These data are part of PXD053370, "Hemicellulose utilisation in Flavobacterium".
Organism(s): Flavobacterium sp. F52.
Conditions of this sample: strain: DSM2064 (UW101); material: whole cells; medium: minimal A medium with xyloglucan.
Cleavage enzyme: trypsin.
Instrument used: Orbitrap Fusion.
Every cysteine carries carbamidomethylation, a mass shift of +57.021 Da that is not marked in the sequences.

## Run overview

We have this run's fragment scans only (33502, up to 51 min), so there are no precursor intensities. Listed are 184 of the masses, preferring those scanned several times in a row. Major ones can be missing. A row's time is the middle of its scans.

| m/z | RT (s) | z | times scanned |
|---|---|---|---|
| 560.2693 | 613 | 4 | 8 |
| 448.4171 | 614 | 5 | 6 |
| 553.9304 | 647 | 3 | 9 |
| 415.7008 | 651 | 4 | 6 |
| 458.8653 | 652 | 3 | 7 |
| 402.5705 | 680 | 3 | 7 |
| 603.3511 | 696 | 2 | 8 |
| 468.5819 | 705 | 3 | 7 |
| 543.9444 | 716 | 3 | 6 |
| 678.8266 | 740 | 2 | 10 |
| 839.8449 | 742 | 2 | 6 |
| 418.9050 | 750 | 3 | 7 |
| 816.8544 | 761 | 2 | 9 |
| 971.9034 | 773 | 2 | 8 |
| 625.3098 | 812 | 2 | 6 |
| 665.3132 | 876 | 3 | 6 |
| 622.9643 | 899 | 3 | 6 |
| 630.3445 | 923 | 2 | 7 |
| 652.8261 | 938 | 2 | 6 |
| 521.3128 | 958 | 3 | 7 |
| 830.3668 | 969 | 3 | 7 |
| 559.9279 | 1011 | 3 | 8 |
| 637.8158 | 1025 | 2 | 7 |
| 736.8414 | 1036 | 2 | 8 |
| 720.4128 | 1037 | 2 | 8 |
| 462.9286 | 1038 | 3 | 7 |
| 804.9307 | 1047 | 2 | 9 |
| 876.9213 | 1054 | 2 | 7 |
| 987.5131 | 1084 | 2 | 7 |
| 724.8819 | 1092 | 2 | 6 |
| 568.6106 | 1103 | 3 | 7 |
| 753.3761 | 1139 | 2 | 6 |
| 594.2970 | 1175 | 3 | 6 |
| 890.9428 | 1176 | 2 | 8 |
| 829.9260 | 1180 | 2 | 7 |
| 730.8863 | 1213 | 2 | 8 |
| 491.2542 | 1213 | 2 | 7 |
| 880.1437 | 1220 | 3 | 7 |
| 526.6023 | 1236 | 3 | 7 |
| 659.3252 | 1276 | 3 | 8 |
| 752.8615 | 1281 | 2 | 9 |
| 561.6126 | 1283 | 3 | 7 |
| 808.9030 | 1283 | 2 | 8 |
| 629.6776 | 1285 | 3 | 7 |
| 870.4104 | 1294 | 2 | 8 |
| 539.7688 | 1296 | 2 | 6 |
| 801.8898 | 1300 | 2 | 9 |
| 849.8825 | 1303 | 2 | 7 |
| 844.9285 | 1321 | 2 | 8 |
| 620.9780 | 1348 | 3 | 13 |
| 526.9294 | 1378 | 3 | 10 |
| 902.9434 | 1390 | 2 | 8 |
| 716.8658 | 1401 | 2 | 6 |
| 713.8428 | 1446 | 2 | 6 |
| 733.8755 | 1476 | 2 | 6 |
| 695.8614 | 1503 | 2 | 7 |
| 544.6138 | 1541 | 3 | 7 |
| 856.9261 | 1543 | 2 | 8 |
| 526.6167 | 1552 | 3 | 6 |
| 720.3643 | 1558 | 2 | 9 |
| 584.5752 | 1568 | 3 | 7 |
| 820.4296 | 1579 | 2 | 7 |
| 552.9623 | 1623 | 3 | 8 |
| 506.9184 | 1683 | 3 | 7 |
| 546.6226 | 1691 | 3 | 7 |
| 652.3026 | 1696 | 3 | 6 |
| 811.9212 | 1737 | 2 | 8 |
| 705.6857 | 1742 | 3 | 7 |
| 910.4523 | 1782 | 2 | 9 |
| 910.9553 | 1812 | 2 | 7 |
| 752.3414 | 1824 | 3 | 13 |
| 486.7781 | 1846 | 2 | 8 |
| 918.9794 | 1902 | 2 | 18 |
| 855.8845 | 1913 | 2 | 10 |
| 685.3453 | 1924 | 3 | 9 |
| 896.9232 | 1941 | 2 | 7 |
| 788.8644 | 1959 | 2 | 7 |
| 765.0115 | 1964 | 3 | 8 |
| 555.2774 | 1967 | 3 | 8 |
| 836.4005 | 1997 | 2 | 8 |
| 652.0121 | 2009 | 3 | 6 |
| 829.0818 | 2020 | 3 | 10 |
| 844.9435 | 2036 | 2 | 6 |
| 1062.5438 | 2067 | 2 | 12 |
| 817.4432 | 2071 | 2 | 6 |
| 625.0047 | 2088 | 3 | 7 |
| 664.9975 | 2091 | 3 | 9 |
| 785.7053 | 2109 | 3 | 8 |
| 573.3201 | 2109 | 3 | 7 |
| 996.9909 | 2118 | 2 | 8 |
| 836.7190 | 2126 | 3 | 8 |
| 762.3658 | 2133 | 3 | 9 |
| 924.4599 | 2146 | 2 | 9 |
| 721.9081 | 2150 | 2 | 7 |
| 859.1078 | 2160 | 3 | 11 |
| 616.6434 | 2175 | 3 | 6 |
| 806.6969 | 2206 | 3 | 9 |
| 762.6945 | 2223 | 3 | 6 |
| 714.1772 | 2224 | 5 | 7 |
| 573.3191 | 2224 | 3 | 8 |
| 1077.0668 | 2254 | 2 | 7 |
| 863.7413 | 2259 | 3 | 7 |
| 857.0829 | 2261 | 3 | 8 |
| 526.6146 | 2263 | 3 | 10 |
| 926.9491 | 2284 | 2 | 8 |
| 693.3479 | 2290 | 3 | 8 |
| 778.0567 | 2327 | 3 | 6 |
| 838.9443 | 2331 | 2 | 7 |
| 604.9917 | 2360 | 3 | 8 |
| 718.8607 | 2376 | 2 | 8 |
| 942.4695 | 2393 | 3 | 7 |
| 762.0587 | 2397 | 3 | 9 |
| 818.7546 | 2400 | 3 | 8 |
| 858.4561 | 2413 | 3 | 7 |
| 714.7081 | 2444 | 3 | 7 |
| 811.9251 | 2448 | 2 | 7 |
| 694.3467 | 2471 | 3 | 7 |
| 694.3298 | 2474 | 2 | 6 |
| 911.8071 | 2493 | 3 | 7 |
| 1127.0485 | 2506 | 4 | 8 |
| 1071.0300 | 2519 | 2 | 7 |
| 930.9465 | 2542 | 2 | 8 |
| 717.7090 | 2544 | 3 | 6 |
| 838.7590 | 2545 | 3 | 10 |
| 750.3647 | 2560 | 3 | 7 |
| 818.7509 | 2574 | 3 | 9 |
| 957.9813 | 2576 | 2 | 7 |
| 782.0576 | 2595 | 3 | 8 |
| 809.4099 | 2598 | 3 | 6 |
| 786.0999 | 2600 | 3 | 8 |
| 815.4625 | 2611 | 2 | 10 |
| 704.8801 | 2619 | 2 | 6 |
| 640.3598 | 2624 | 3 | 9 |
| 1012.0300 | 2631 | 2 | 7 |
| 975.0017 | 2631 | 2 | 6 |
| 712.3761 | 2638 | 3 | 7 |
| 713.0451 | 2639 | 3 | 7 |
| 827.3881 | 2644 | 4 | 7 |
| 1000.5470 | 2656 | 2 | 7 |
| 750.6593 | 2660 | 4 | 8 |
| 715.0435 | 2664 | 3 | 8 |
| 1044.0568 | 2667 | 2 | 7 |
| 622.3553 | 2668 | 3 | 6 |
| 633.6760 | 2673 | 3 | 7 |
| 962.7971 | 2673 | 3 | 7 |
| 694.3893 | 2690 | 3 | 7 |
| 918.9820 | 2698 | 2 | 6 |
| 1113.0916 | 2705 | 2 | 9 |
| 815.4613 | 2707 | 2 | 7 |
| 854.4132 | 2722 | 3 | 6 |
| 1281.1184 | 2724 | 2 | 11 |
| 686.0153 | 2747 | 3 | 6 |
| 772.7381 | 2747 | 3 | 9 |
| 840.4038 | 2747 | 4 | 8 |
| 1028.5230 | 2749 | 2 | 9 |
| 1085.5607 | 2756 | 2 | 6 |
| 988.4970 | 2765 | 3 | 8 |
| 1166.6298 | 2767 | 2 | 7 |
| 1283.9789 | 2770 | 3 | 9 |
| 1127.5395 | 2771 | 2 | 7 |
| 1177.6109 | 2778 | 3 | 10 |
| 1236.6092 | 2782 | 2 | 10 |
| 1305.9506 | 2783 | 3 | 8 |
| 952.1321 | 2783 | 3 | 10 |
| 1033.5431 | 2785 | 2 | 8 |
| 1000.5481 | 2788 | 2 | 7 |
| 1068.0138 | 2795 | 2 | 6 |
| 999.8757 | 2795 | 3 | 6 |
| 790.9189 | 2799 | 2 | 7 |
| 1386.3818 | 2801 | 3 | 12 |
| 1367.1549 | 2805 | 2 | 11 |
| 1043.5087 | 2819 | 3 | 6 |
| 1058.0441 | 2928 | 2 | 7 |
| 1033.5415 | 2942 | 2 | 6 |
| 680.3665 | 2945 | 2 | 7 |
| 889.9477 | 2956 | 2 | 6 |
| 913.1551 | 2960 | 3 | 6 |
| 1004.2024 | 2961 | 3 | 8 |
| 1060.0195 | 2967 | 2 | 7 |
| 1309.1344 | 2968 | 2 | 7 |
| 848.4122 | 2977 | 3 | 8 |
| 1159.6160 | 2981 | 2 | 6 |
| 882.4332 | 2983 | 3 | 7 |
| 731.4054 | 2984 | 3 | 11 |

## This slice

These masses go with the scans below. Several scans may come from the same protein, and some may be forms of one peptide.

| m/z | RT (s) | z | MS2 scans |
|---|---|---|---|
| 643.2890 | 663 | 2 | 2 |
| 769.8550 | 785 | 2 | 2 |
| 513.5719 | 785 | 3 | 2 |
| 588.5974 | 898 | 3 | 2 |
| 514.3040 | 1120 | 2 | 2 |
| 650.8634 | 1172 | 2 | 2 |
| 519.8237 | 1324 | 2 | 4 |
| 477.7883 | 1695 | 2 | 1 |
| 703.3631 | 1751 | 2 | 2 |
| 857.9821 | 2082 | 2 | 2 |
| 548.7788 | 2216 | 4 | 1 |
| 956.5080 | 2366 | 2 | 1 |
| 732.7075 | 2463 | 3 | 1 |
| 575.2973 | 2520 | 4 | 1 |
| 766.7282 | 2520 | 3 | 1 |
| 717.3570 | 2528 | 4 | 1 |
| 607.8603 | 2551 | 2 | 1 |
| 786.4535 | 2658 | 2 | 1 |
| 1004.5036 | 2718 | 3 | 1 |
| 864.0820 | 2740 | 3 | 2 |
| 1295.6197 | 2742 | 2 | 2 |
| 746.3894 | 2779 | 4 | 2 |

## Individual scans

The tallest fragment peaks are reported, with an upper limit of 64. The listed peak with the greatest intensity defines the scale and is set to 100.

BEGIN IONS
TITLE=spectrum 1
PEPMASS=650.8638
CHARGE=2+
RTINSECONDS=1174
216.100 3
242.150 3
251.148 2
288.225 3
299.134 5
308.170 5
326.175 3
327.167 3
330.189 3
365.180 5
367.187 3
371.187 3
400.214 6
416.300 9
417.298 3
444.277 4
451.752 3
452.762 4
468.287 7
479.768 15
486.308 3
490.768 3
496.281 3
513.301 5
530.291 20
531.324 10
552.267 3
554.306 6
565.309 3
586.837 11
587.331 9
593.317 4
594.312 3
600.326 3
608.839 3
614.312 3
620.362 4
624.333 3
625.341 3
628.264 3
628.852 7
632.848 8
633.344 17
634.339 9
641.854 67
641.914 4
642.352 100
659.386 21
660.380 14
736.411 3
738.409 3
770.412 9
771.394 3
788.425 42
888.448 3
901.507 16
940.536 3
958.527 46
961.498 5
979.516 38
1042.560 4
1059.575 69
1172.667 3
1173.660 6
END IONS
Likeliest peptide: QLTGLEQDKLR
Reliability: near certain
Source protein: DNA gyrase subunit A (gyrA_1, A0AAC9GGJ5, Flavobacterium anhuiense)
Peak labels: y3 at 416.300; y4 at 531.324; y5 at 659.386; y5^2+ at 330.189; y6 at 788.425; y7 at 901.507; y8 at 958.527; y8^2+ at 479.768; y9 at 1059.575; y9^2+ at 530.291; y10 at 1172.667; y10^2+ at 586.837; b2 at 242.150; b4 at 400.214; b5 at 513.301; b6 at 642.352; b7 at 770.412; y6-NH3 at 771.394; y8-H2O at 940.536; y9-NH3 at 1042.560; b3-NH3 at 326.175; b5-NH3 at 496.281; b6-H2O at 624.333; p-H2O^2+ at 641.854

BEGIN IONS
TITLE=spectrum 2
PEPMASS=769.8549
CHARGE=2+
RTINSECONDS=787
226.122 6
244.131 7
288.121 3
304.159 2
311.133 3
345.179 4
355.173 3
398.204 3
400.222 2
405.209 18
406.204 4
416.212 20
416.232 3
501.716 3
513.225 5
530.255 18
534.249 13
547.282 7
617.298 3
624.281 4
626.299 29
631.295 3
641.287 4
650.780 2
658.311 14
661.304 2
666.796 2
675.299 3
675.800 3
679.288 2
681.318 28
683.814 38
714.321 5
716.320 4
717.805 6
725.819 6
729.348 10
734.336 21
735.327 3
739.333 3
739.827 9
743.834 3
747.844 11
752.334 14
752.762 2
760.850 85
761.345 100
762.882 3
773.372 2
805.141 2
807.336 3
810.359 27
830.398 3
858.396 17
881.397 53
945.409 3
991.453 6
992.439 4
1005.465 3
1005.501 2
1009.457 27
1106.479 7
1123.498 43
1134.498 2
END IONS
Likeliest peptide: ATDKNQAEFETER
Reliability: near certain
Peak labels: y2 at 304.159; y3 at 405.209; y4 at 534.249; y5 at 681.318; y6 at 810.359; y7 at 881.397; y8 at 1009.457; y9 at 1123.498; y10^2+ at 626.299; y11^2+ at 683.814; y12^2+ at 734.336; b3 at 288.121; b4 at 416.212; b5 at 530.255; b6 at 658.311; b7 at 729.348; b8 at 858.396; b9 at 1005.465; b10 at 1134.498; y8-H2O at 991.453; y8-NH3 at 992.439; y9-NH3 at 1106.479; y10-H2O^2+ at 617.298; y11-NH3^2+ at 675.299; y12-NH3^2+ at 725.819; b4-H2O at 398.204; b5-NH3 at 513.225; b6-NH3 at 641.287; a8 at 830.398; p-H2O^2+ at 760.850; p-NH3^2+ at 761.345; int. DK at 244.131; y11-NH3^2+ iso1 at 675.800

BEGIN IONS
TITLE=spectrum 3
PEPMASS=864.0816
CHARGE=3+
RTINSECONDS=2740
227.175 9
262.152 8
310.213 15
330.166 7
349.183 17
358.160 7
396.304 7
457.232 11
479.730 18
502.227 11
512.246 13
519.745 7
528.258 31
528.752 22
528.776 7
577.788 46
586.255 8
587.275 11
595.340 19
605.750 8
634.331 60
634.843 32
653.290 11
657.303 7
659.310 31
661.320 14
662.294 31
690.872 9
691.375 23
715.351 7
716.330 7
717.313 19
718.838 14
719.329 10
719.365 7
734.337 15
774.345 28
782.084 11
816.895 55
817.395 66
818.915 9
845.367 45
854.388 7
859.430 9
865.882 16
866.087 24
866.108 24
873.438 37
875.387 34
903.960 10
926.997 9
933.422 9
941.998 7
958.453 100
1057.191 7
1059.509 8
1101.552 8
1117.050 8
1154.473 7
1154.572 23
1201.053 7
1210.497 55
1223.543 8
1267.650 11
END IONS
Likeliest peptide: IEDVEMQLPVLIGDYTDFYSSR
Reliability: near certain
Source protein: fumarylacetoacetase (NU08_1983, A0A444VZT2, Flavobacterium anhuiense)
Peak labels: y2 at 262.152; y3 at 349.183; y4 at 512.246; y5 at 659.310; y5^2+ at 330.166; y6 at 774.345; y7 at 875.387; y10 at 1210.497; y10^2+ at 605.750; y11^2+ at 662.294; y12^2+ at 718.838; y14^2+ at 816.895; y15^2+ at 873.438; y19^2+ at 1117.050; b3 at 358.160; b4 at 457.232; b6 at 717.313; b7 at 845.367; b8 at 958.453; b10 at 1154.572; b11 at 1267.650; y11-H2O^2+ at 653.290; int. LI at 227.175; int. LPV at 310.213; int. PVLIGD at 595.340; y14^2+ iso1 at 817.395

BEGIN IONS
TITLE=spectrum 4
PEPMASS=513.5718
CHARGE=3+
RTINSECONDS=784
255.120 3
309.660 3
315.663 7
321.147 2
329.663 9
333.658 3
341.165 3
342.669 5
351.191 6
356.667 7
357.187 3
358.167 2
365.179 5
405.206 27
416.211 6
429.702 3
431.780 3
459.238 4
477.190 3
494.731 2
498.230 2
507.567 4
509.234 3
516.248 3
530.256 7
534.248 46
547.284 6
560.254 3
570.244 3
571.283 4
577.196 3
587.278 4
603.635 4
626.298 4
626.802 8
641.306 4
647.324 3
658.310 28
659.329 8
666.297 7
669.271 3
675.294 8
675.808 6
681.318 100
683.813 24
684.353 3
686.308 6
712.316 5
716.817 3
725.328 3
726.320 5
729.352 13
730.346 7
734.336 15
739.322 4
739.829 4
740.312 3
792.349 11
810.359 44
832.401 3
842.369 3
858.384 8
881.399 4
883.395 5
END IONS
The same neutral mass as scan 2, at another charge and at about the same time. Recurring here: that scan's y3, y4, y5, y6, y7, y10^2+, y11^2+ and y12^2+.
Likeliest peptide: ATDKNQAEFETER
Reliability: near certain
Peak labels: y3 at 405.206; y4 at 534.248; y5 at 681.318; y5^2+ at 341.165; y6 at 810.359; y7 at 881.399; y10^2+ at 626.298; y11^2+ at 683.813; y12^2+ at 734.336; b4 at 416.211; b5 at 530.256; b6 at 658.310; b6^2+ at 329.663; b7 at 729.352; b7^2+ at 365.179; b8 at 858.384; b8^2+ at 429.702; y4-H2O at 516.248; y6-H2O at 792.349; y11-NH3^2+ at 675.294; y12-H2O^2+ at 725.328; b6-NH3^2+ at 321.147; b7-NH3 at 712.316; b7-NH3^2+ at 356.667; p-H2O^3+ at 507.567

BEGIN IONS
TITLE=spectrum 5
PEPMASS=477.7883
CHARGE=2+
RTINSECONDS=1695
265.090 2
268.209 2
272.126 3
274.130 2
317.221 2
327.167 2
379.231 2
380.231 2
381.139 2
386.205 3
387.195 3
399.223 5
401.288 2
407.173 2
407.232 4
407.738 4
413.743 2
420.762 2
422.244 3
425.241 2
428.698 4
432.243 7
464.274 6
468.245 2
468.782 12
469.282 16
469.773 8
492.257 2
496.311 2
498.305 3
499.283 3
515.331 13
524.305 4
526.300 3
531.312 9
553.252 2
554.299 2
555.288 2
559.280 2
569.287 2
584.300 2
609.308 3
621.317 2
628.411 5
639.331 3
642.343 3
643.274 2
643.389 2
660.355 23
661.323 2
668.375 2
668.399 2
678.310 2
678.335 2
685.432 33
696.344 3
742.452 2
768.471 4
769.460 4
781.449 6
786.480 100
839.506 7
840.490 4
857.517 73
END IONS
Likeliest peptide: PATGLNILR
Reliability: very likely
Peak labels: y3 at 401.288; y4 at 515.331; y5 at 628.411; y6 at 685.432; y7 at 786.480; y8 at 857.517; b4 at 327.167; b6 at 554.299; y4-NH3 at 498.305; y6-NH3 at 668.399; y7-H2O at 768.471; y7-NH3 at 769.460; y8-H2O at 839.506; y8-NH3 at 840.490; b5-H2O at 422.244; a6 at 526.300; p-H2O^2+ at 468.782; p-NH3^2+ at 469.282; int. TGLN at 386.205

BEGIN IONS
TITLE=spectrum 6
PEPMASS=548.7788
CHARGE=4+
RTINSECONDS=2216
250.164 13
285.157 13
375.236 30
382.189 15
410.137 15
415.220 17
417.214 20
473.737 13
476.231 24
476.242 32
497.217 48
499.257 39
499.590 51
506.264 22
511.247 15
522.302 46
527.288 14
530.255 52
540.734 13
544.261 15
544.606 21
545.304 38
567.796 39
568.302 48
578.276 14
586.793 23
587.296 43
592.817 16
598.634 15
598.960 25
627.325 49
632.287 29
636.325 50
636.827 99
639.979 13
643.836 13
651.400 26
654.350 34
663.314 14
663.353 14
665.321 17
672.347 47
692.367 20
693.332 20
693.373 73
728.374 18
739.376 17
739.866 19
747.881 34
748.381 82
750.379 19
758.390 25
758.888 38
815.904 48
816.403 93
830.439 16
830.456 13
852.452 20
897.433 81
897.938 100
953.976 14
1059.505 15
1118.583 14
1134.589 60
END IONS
Likeliest peptide: unidentified
A peptide near this m/z would explain some peaks: VANLYDMLHPNASDKFTVR/4 at m/z 548.53, with b3 at 285.157; y3 at 375.236; y4 at 522.302; y7 at 852.452; y10 at 1134.589

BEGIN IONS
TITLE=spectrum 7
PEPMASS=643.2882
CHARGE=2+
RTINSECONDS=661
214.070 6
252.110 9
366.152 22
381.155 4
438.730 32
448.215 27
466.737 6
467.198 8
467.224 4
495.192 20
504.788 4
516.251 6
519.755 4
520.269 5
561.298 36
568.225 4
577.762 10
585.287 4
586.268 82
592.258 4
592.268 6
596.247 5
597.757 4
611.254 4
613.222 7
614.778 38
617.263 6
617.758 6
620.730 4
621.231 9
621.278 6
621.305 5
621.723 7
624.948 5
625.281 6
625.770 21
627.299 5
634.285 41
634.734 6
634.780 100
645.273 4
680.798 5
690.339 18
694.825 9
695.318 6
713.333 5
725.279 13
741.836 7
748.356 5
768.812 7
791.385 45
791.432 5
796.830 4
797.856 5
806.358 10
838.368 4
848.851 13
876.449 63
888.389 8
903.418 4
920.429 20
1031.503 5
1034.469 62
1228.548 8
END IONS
Likeliest peptide: GGHNETEIGTDR
Reliability: near certain
Peak labels: y4 at 448.215; y5 at 561.298; y6 at 690.339; y7 at 791.385; y8 at 920.429; y9 at 1034.469; y10^2+ at 586.268; y11 at 1228.548; y11^2+ at 614.778; b3 at 252.110; b4 at 366.152; b5 at 495.192; b6 at 596.247; b7 at 725.279; b8 at 838.368; a5 at 467.198; p-H2O^2+ at 634.285; p-NH3^2+ at 634.780

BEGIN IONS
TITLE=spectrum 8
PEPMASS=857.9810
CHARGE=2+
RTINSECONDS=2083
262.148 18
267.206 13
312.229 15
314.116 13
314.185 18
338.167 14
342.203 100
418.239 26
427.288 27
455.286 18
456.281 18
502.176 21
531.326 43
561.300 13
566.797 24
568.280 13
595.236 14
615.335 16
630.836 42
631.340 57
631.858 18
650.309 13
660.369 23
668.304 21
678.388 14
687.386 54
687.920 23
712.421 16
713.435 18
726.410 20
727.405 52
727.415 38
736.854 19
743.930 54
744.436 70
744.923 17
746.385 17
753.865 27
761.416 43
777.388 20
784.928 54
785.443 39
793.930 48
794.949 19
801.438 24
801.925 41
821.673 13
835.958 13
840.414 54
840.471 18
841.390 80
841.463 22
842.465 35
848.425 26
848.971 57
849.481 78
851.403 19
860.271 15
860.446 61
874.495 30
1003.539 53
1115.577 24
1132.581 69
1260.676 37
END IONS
Likeliest peptide: IDLIKEELTEIRDK
Reliability: near certain
Source protein: DNA gyrase subunit A (gyrA_1, A0AAC9GGJ5, Flavobacterium anhuiense)
Peak labels: y3 at 418.239; y4 at 531.326; y5 at 660.369; y6 at 761.416; y7 at 874.495; y8 at 1003.539; y9 at 1132.581; y9^2+ at 566.797; y10 at 1260.676; y10^2+ at 630.836; y11^2+ at 687.386; y12^2+ at 743.930; y13^2+ at 801.438; b3 at 342.203; b4 at 455.286; b6 at 712.421; b7 at 841.463; b12^2+ at 727.415; b13^2+ at 784.928; a4 at 427.288; p-H2O^2+ at 848.971; y10^2+ iso1 at 631.340; y12^2+ iso1 at 744.436; p-H2O^2+ iso1 at 849.481

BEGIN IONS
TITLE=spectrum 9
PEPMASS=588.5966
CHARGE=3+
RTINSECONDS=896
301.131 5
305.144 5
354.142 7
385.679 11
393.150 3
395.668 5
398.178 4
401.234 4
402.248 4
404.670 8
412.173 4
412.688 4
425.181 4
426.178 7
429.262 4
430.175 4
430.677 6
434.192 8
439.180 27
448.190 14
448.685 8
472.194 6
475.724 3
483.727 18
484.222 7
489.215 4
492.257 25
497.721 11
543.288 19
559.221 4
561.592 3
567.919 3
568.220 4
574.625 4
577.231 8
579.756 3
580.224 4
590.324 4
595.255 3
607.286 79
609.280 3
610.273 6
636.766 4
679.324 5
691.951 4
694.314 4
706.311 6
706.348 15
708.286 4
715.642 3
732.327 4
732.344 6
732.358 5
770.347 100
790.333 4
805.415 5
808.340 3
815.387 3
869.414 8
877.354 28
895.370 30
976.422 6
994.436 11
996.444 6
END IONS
Likeliest peptide: YHPHGDTSVYDAM(ox)VR
Reliability: near certain
Source protein: DNA gyrase subunit A (gyrA_1, A0AAC9GGJ5, Flavobacterium anhuiense)
Peak labels: y4 at 492.257; y5 at 607.286; y6 at 770.347; y6^2+ at 385.679; y7 at 869.414; y13^2+ at 732.327; b2 at 301.131; b3 at 398.178; b6^2+ at 354.142; b7 at 808.340; b7^2+ at 404.670; b8 at 895.370; b8^2+ at 448.190; b9 at 994.436; b9^2+ at 497.721; b11^2+ at 636.766; y5-CH4SO at 543.288; y6-CH4SO at 706.348; y7-CH4SO at 805.415; b7-H2O at 790.333; b7-H2O^2+ at 395.668; b8-H2O at 877.354; b8-H2O^2+ at 439.180; b9-H2O at 976.422

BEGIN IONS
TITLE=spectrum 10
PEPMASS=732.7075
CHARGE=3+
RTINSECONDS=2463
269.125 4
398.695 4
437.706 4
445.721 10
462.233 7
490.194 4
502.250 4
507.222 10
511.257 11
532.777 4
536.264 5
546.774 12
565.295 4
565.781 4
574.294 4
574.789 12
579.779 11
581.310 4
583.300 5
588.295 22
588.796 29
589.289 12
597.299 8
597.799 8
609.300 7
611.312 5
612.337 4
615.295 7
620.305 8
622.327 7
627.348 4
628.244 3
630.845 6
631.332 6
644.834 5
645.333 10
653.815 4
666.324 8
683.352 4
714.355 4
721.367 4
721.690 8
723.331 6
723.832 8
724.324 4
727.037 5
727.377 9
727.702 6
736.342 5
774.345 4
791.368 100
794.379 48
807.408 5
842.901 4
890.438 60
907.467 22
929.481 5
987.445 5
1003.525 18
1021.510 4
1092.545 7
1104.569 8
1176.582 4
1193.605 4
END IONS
Likeliest peptide: KAFDFGQLNATLVGNINDMK
Reliability: near certain
Peak labels: y4 at 507.222; y5 at 620.305; y7 at 791.368; y8 at 890.438; y8^2+ at 445.721; y9 at 1003.525; y10 at 1104.569; y12^2+ at 645.333; b4 at 462.233; b5 at 609.300; b6 at 666.324; b7 at 794.379; b8 at 907.467; b9 at 1021.510; b9^2+ at 511.257; b10 at 1092.545; b10^2+ at 546.774; b11 at 1193.605; b11^2+ at 597.299; y4-NH3 at 490.194; y7-NH3 at 774.345; b9-H2O^2+ at 502.250; b11-H2O^2+ at 588.295; b12-H2O^2+ at 644.834; a5 at 581.310; p-NH3^3+ at 727.037; b11-H2O^2+ iso1 at 588.796; b11^2+ iso1 at 597.799; p-NH3^3+ iso1 at 727.377

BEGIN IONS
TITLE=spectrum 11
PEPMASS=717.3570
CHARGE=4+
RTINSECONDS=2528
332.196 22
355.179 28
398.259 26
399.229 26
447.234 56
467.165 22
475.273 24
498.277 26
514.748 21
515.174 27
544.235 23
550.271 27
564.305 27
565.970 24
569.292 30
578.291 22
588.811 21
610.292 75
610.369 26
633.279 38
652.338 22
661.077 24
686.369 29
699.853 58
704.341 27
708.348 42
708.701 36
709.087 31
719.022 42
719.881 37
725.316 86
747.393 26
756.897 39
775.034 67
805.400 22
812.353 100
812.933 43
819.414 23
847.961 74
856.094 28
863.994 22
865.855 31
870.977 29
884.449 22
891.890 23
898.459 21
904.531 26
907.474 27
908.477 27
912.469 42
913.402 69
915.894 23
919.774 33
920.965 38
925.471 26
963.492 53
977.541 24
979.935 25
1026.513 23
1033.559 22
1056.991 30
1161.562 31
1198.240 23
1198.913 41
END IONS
Likeliest peptide: EKWILDRNDVEILSEITSDYGQSR
Reliability: very likely
Peak labels: y4 at 447.234; y5 at 610.292; y6 at 725.316; y7 at 812.353; y8 at 913.402; b11^2+ at 699.853; b13^2+ at 812.933; b15^2+ at 920.965; b12-H2O^2+ at 747.393; b15-NH3^2+ at 912.469

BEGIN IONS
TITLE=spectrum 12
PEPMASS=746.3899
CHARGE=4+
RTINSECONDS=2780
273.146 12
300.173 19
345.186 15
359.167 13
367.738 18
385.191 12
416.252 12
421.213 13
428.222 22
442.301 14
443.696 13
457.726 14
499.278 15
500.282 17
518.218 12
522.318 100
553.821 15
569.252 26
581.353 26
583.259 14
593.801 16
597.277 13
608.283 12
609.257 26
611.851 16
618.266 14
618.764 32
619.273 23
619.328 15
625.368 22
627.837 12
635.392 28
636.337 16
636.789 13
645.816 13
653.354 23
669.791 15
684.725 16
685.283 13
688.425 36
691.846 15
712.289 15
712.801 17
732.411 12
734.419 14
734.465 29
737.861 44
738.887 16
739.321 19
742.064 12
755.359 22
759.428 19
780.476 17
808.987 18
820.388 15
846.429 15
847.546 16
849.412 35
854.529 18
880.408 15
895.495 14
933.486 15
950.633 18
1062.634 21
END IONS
Likeliest peptide: EGISKEEMMEAMGIATLVGGTIVIPHLR
Reliability: very likely
Peak labels: y4 at 522.318; y5 at 635.392; y6 at 734.465; y6^2+ at 367.738; y7 at 847.546; y10 at 1062.634; y11^2+ at 581.353; y13^2+ at 688.425; y15^2+ at 780.476; y16^2+ at 808.987; b9^2+ at 518.218; b11^2+ at 618.266; b13^2+ at 712.289; b7-H2O at 755.359; b8-H2O^2+ at 443.696; b11-H2O^2+ at 609.257

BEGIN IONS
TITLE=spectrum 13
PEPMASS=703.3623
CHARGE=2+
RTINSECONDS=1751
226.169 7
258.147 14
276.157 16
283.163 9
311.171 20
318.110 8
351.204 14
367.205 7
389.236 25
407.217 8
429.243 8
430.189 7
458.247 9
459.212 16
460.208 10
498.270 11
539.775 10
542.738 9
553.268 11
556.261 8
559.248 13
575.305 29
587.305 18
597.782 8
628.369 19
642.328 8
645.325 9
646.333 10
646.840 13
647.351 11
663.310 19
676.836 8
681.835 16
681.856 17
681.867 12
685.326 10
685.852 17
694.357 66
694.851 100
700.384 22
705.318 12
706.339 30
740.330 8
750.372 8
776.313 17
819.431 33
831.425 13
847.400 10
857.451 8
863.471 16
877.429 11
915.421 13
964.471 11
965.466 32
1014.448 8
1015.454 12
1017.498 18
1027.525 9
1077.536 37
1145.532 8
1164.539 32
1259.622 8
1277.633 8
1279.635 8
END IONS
Likeliest peptide: KISEEIMADIEK
Reliability: near certain
Source protein: DNA gyrase subunit A (gyrA_1, A0AAC9GGJ5, Flavobacterium anhuiense)
Peak labels: y2 at 276.157; y3 at 389.236; y5 at 575.305; y6 at 706.339; y7 at 819.431; y10 at 1164.539; y11 at 1277.633; b5 at 587.305; b6 at 700.384; b7 at 831.425; b9 at 1017.498; b11 at 1259.622; y2-H2O at 258.147; b7-H2O^2+ at 407.217; p-H2O^2+ at 694.357; p-NH3^2+ at 694.851; int. ISEE at 459.212

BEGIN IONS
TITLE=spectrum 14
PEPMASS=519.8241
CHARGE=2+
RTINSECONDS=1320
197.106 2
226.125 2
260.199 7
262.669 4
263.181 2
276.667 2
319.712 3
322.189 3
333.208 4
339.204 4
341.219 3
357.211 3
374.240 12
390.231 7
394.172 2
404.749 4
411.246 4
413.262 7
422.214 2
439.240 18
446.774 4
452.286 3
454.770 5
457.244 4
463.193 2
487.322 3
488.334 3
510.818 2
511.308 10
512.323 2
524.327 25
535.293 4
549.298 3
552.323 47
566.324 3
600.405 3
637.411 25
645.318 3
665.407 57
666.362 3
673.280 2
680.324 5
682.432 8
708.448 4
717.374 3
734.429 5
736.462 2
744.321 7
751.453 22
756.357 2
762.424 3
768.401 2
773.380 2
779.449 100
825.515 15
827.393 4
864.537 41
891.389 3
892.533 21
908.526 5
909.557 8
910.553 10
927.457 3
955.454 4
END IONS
Likeliest peptide: GRPQLLNLK
Reliability: near certain
Source protein: DNA gyrase subunit A (gyrA_1, A0AAC9GGJ5, Flavobacterium anhuiense)
Peak labels: y2 at 260.199; y3 at 374.240; y4 at 487.322; y5 at 600.405; y7 at 825.515; y7^2+ at 413.262; b4 at 439.240; b5 at 552.323; b5^2+ at 276.667; b6 at 665.407; b6^2+ at 333.208; b7 at 779.449; b7^2+ at 390.231; b8 at 892.533; b8^2+ at 446.774; y3-NH3 at 357.211; y7-NH3^2+ at 404.749; b2-NH3 at 197.106; b4-NH3 at 422.214; b5-NH3 at 535.293; b7-NH3 at 762.424; a4 at 411.246; a5 at 524.327; a6 at 637.411; a7 at 751.453; a8 at 864.537; p-H2O^2+ at 510.818; p-NH3^2+ at 511.308; int. PQL at 339.204; int. LLN at 341.219; int. PQLL at 452.286; int. PQLLN at 566.324

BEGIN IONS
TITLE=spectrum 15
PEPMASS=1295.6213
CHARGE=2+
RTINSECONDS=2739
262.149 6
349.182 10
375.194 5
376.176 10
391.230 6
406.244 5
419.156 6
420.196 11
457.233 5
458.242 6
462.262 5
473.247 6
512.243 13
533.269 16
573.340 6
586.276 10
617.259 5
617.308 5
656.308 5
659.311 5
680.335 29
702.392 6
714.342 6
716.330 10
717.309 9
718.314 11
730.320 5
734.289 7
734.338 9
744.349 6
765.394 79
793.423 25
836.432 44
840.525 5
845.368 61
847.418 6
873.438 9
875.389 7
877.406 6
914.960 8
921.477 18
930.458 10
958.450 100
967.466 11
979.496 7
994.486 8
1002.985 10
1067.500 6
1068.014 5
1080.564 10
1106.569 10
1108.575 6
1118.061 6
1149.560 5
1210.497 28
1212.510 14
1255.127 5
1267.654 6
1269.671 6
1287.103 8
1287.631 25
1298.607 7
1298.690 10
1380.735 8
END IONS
The same neutral mass as scan 3, in a different charge state and at about the same time. The peaks in common include that scan's b11, y2, y3, y4, y5, y7, y10 and y15^2+.
Likeliest peptide: IEDVEMQLPVLIGDYTDFYSSR
Reliability: near certain
Source protein: fumarylacetoacetase (NU08_1983, A0A444VZT2, Flavobacterium anhuiense)
Peak labels: y2 at 262.149; y3 at 349.182; y4 at 512.243; y5 at 659.311; y7 at 875.389; y10 at 1210.497; y15^2+ at 873.438; y17^2+ at 1002.985; y18^2+ at 1067.500; b4 at 457.233; b6 at 717.309; b7 at 845.368; b8 at 958.450; b11 at 1267.654; b12 at 1380.735; a8 at 930.458; p-NH3^2+ at 1287.103

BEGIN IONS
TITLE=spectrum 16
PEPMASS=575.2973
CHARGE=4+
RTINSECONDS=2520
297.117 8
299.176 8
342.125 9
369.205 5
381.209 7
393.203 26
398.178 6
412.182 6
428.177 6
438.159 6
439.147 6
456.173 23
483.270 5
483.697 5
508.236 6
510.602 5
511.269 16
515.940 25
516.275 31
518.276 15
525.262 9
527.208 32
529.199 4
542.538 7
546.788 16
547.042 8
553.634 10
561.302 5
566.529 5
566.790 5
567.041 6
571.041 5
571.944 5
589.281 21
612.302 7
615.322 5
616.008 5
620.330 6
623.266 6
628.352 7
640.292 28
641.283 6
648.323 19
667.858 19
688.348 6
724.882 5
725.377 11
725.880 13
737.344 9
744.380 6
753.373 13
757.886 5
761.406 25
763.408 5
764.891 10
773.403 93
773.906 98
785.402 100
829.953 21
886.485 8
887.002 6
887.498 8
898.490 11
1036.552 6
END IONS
Likeliest peptide: DPENALLPNWLHIPVGYHGR
Reliability: near certain
Source protein: fumarylacetoacetase (NU08_1983, A0A444VZT2, Flavobacterium anhuiense)
Peak labels: y3 at 369.205; y5 at 589.281; y6 at 688.348; y7 at 785.402; y7^2+ at 393.203; y8 at 898.490; y9^2+ at 518.276; y11^2+ at 667.858; y12^2+ at 724.882; y13^2+ at 773.403; y13^3+ at 515.940; y14^2+ at 829.953; y14^3+ at 553.634; y15^2+ at 886.485; b3 at 342.125; b4 at 456.173; b5 at 527.208; b6 at 640.292; b7 at 753.373; y13-NH3^2+ at 764.891; b4-H2O at 438.159; b4-NH3 at 439.147; b6-NH3 at 623.266; a4 at 428.177; a7 at 725.377; p-NH3^4+ at 571.041; int. PNW at 398.178; int. PENA at 412.182; int. LPNW at 511.269; int. PENAL at 525.262; int. PNWLH at 648.323; int. PNWLHI at 761.406; y13^3+ iso1 at 516.275; y13^2+ iso1 at 773.906

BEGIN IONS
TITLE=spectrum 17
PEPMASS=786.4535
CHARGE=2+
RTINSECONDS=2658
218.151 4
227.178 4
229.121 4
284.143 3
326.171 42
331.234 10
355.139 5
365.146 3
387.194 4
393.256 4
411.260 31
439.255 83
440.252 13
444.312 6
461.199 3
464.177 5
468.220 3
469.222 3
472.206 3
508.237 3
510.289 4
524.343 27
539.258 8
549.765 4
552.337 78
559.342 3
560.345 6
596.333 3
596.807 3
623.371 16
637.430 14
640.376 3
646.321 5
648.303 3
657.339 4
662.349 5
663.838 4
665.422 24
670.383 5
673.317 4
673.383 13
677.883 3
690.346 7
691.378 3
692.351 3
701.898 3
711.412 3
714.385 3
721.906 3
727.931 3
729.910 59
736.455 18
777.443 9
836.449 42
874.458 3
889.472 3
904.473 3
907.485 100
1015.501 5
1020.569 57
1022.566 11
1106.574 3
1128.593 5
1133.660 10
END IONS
Likeliest peptide: IPDLLIAYNDILAK
Reliability: near certain
Peak labels: y2 at 218.151; y3 at 331.234; y4 at 444.312; y5 at 559.342; y6 at 673.383; y7 at 836.449; y8 at 907.485; y9 at 1020.569; y10 at 1133.660; y13^2+ at 729.910; b3 at 326.171; b4 at 439.255; b5 at 552.337; b6 at 665.422; b7 at 736.455; b10 at 1128.593; y8-H2O at 889.472; a4 at 411.260; a5 at 524.343; a6 at 637.430; p-H2O^2+ at 777.443; int. AYND at 464.177; int. PDLLIA at 623.371

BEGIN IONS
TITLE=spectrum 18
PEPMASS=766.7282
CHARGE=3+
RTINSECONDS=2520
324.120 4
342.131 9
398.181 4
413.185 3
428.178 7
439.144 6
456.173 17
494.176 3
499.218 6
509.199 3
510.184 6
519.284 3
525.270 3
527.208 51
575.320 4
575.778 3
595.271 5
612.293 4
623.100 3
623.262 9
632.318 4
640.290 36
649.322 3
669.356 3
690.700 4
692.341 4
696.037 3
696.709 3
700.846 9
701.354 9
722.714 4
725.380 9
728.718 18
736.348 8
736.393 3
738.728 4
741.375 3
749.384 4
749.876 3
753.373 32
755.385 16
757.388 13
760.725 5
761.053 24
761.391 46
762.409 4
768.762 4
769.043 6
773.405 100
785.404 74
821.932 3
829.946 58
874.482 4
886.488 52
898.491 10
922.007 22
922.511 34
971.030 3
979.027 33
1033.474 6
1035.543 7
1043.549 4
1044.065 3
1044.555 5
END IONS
Same neutral mass as scan 16, at another charge and at about the same time. Recurring here: scan 16's b5, b6, b7, y7, y8, y13^2+, y14^2+ and y15^2+.
Likeliest peptide: DPENALLPNWLHIPVGYHGR
Reliability: very likely
Source protein: fumarylacetoacetase (NU08_1983, A0A444VZT2, Flavobacterium anhuiense)
Peak labels: y7 at 785.404; y8 at 898.491; y9 at 1035.543; y13^2+ at 773.405; y14^2+ at 829.946; y15^2+ at 886.488; y16^2+ at 922.007; y17^2+ at 979.027; y18^2+ at 1043.549; y18^3+ at 696.037; b3 at 342.131; b4 at 456.173; b5 at 527.208; b6 at 640.290; b7 at 753.373; b12^2+ at 700.846; b13^2+ at 757.388; b3-H2O at 324.120; b4-NH3 at 439.144; b5-H2O at 509.199; b5-NH3 at 510.184; b6-NH3 at 623.262; b7-NH3 at 736.348; b12-NH3^2+ at 692.341; a4 at 428.178; a6 at 612.293; a7 at 725.380; p-H2O^3+ at 760.725; p-NH3^3+ at 761.053; int. PNW at 398.181; b12^2+ iso1 at 701.354; p-NH3^3+ iso1 at 761.391; y16^2+ iso1 at 922.511

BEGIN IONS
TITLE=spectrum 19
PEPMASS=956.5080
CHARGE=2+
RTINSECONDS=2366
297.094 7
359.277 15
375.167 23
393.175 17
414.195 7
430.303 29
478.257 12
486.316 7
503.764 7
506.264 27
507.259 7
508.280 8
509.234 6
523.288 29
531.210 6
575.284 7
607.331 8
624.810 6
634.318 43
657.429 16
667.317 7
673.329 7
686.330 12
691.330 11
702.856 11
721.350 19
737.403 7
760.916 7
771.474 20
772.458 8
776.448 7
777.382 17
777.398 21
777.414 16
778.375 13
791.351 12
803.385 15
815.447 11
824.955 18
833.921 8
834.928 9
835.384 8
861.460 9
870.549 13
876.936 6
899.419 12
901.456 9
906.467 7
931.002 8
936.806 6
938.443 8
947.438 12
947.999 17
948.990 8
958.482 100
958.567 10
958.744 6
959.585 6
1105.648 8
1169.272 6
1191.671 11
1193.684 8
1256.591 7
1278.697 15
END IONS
Likeliest peptide: YTQLQSSFSVNNIALVK
Reliability: near certain
Source protein: DNA gyrase subunit A (gyrA_1, A0AAC9GGJ5, Flavobacterium anhuiense)
Peak labels: y4 at 430.303; y6 at 657.429; y7 at 771.474; y8 at 870.549; y11 at 1191.671; y12 at 1278.697; b3 at 393.175; b4 at 506.264; b5 at 634.318; b6 at 721.350; y15-H2O^2+ at 815.447; b3-H2O at 375.167; b7-NH3 at 791.351; p-NH3^2+ at 947.999

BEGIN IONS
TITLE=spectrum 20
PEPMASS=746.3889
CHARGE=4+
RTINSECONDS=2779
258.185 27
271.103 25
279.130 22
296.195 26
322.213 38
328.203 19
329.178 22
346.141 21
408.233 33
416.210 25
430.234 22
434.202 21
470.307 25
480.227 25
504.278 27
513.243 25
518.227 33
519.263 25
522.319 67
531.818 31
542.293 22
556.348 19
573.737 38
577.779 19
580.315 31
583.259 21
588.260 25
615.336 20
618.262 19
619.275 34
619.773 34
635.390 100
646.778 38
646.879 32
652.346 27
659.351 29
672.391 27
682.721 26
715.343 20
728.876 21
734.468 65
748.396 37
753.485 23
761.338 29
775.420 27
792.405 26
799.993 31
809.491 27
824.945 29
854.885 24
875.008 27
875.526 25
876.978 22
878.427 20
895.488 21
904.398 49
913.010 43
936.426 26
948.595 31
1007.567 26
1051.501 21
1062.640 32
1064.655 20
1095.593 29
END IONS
Same precursor as scan 12 and at about the same time. Recurring here: that scan's b9^2+, b11^2+, y4, y5, y6 and y10.
Likeliest peptide: EGISKEEMMEAMGIATLVGGTIVIPHLR
Reliability: very likely
Peak labels: y4 at 522.319; y5 at 635.390; y6 at 734.468; y8 at 948.595; y10 at 1062.640; y10^2+ at 531.818; b8 at 904.398; b9^2+ at 518.227; b11^2+ at 618.262; b16^2+ at 854.885; y3-NH3 at 408.233; y16-H2O^2+ at 799.993; b10-H2O^2+ at 573.737; int. GGTI at 329.178

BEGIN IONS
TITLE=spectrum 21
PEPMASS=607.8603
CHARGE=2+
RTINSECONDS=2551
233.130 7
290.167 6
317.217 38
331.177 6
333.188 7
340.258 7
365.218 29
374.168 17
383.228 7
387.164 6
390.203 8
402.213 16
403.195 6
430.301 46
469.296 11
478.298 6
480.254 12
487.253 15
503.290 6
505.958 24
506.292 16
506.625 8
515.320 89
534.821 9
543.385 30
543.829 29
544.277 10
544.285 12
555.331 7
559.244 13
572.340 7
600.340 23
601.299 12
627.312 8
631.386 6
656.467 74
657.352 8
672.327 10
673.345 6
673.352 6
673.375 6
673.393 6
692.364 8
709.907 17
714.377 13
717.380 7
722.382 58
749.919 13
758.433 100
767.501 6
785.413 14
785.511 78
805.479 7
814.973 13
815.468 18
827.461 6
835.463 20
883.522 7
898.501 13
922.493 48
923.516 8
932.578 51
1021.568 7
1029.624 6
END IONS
Likeliest peptide: AGGPFELIIIGK
Reliability: near certain
Peak labels: y3 at 317.217; y4 at 430.301; y5 at 543.385; y6 at 656.467; y7 at 785.511; y8 at 932.578; y9 at 1029.624; y9^2+ at 515.320; y10^2+ at 543.829; y11^2+ at 572.340; b6 at 559.244; b7 at 672.327; b8 at 785.413; b9 at 898.501; y7-H2O at 767.501; y10-H2O^2+ at 534.821; int. LII at 340.258; int. PFE at 374.168; int. FEL at 390.203; int. PFEL at 487.253; int. PFELI at 600.340

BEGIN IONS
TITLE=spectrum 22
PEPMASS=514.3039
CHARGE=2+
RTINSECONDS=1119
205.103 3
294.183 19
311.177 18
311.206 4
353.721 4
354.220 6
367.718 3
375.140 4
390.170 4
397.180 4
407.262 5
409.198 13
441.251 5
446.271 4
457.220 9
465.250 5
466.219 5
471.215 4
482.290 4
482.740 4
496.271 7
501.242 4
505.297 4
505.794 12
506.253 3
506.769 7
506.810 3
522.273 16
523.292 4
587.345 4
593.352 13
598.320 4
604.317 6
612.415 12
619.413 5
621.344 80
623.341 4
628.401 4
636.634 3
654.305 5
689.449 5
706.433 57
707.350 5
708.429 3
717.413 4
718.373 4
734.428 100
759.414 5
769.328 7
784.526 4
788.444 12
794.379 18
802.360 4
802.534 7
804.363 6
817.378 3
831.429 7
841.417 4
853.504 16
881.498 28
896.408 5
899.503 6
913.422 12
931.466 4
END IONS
Likeliest peptide: HRDIVIFK
Reliability: very likely
Source protein: fumarylacetoacetase (NU08_1983, A0A444VZT2, Flavobacterium anhuiense)
Peak labels: y2 at 294.183; y3 at 407.262; y5 at 619.413; b3 at 409.198; b4 at 522.273; b5 at 621.344; b5^2+ at 311.177; b6 at 734.428; b6^2+ at 367.718; b7 at 881.498; b7^2+ at 441.251; b5-NH3 at 604.317; b6-NH3 at 717.413; a5 at 593.352; a6 at 706.433; a7 at 853.504; p-H2O^2+ at 505.297; p-NH3^2+ at 505.794

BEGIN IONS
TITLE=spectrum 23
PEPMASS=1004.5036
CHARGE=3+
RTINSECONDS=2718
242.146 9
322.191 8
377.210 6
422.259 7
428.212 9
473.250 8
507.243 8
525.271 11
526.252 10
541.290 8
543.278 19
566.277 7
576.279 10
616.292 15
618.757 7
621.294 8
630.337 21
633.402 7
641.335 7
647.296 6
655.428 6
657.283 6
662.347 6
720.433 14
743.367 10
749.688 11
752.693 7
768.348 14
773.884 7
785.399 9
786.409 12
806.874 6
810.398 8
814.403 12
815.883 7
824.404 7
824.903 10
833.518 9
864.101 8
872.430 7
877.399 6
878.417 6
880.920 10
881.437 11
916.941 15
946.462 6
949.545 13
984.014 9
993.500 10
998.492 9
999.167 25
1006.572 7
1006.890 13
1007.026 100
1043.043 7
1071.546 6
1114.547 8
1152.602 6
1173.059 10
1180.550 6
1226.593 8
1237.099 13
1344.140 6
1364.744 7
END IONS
Likeliest peptide: QTAEILEN(deam)DKDFELLTDSDLSVLVFR
Reliability: toss-up
Other contenders: QTAEILENDKDFELLTDSDLSVLVFR with an M+1 precursor (long shot)
Peak labels (first sequence): y2 at 322.191; y5 at 633.402; y6 at 720.433; y7 at 833.518; y12 at 1364.744; b5 at 543.278; b7 at 785.399; b14^2+ at 824.404; b15^2+ at 880.920; y21-NH3^2+ at 1226.593; b5-H2O at 525.271; b5-NH3 at 526.252; b14-NH3^2+ at 815.883; b15-NH3^2+ at 872.430; p-H2O^3+ at 998.492; b14^2+ iso1 at 824.903

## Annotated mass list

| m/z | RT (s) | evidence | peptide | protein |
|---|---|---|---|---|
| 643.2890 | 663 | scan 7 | GGHNETEIGTDR | - |
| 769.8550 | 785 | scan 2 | ATDKNQAEFETER | - |
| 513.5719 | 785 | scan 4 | ATDKNQAEFETER | - |
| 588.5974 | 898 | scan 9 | YHPHGDTSVYDAM(ox)VR | DNA gyrase subunit A (A0AAC9GGJ5) |
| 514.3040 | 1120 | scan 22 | HRDIVIFK | fumarylacetoacetase (A0A444VZT2) |
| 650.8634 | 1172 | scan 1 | QLTGLEQDKLR | DNA gyrase subunit A (A0AAC9GGJ5) |
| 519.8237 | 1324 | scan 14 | GRPQLLNLK | DNA gyrase subunit A (A0AAC9GGJ5) |
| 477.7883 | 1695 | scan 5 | PATGLNILR | - |
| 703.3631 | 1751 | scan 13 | KISEEIMADIEK | DNA gyrase subunit A (A0AAC9GGJ5) |
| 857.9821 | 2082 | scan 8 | IDLIKEELTEIRDK | DNA gyrase subunit A (A0AAC9GGJ5) |
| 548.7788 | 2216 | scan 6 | unassigned | - |
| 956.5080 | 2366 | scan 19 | YTQLQSSFSVNNIALVK | DNA gyrase subunit A (A0AAC9GGJ5) |
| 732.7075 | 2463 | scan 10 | KAFDFGQLNATLVGNINDMK | - |
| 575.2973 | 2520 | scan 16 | DPENALLPNWLHIPVGYHGR | fumarylacetoacetase (A0A444VZT2) |
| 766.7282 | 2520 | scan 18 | DPENALLPNWLHIPVGYHGR | fumarylacetoacetase (A0A444VZT2) |
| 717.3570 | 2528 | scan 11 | EKWILDRNDVEILSEITSDYGQSR | - |
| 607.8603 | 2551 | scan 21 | AGGPFELIIIGK | - |
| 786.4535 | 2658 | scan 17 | IPDLLIAYNDILAK | - |
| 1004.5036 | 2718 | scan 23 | QTAEILEN(deam)DKDFELLTDSDLSVLVFR (only a guess) | - |
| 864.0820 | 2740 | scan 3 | IEDVEMQLPVLIGDYTDFYSSR | fumarylacetoacetase (A0A444VZT2) |
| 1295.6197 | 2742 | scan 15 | IEDVEMQLPVLIGDYTDFYSSR | fumarylacetoacetase (A0A444VZT2) |
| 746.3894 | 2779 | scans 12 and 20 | EGISKEEMMEAMGIATLVGGTIVIPHLR | - |

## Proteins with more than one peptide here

- Scans 1, 8, 9, 13, 14 and 19: 6 peptides of DNA gyrase subunit A (gyrA_1, A0AAC9GGJ5, Flavobacterium anhuiense). These scans cover residues 76-90, 128-139, 320-345, 428-438 and 462-475 of its 884 residues.
- Scans 3, 15, 16, 18 and 22: 3 peptides of fumarylacetoacetase (NU08_1983, A0A444VZT2, Flavobacterium anhuiense). These scans cover residues 111-140 and 152-171 of its 427 residues.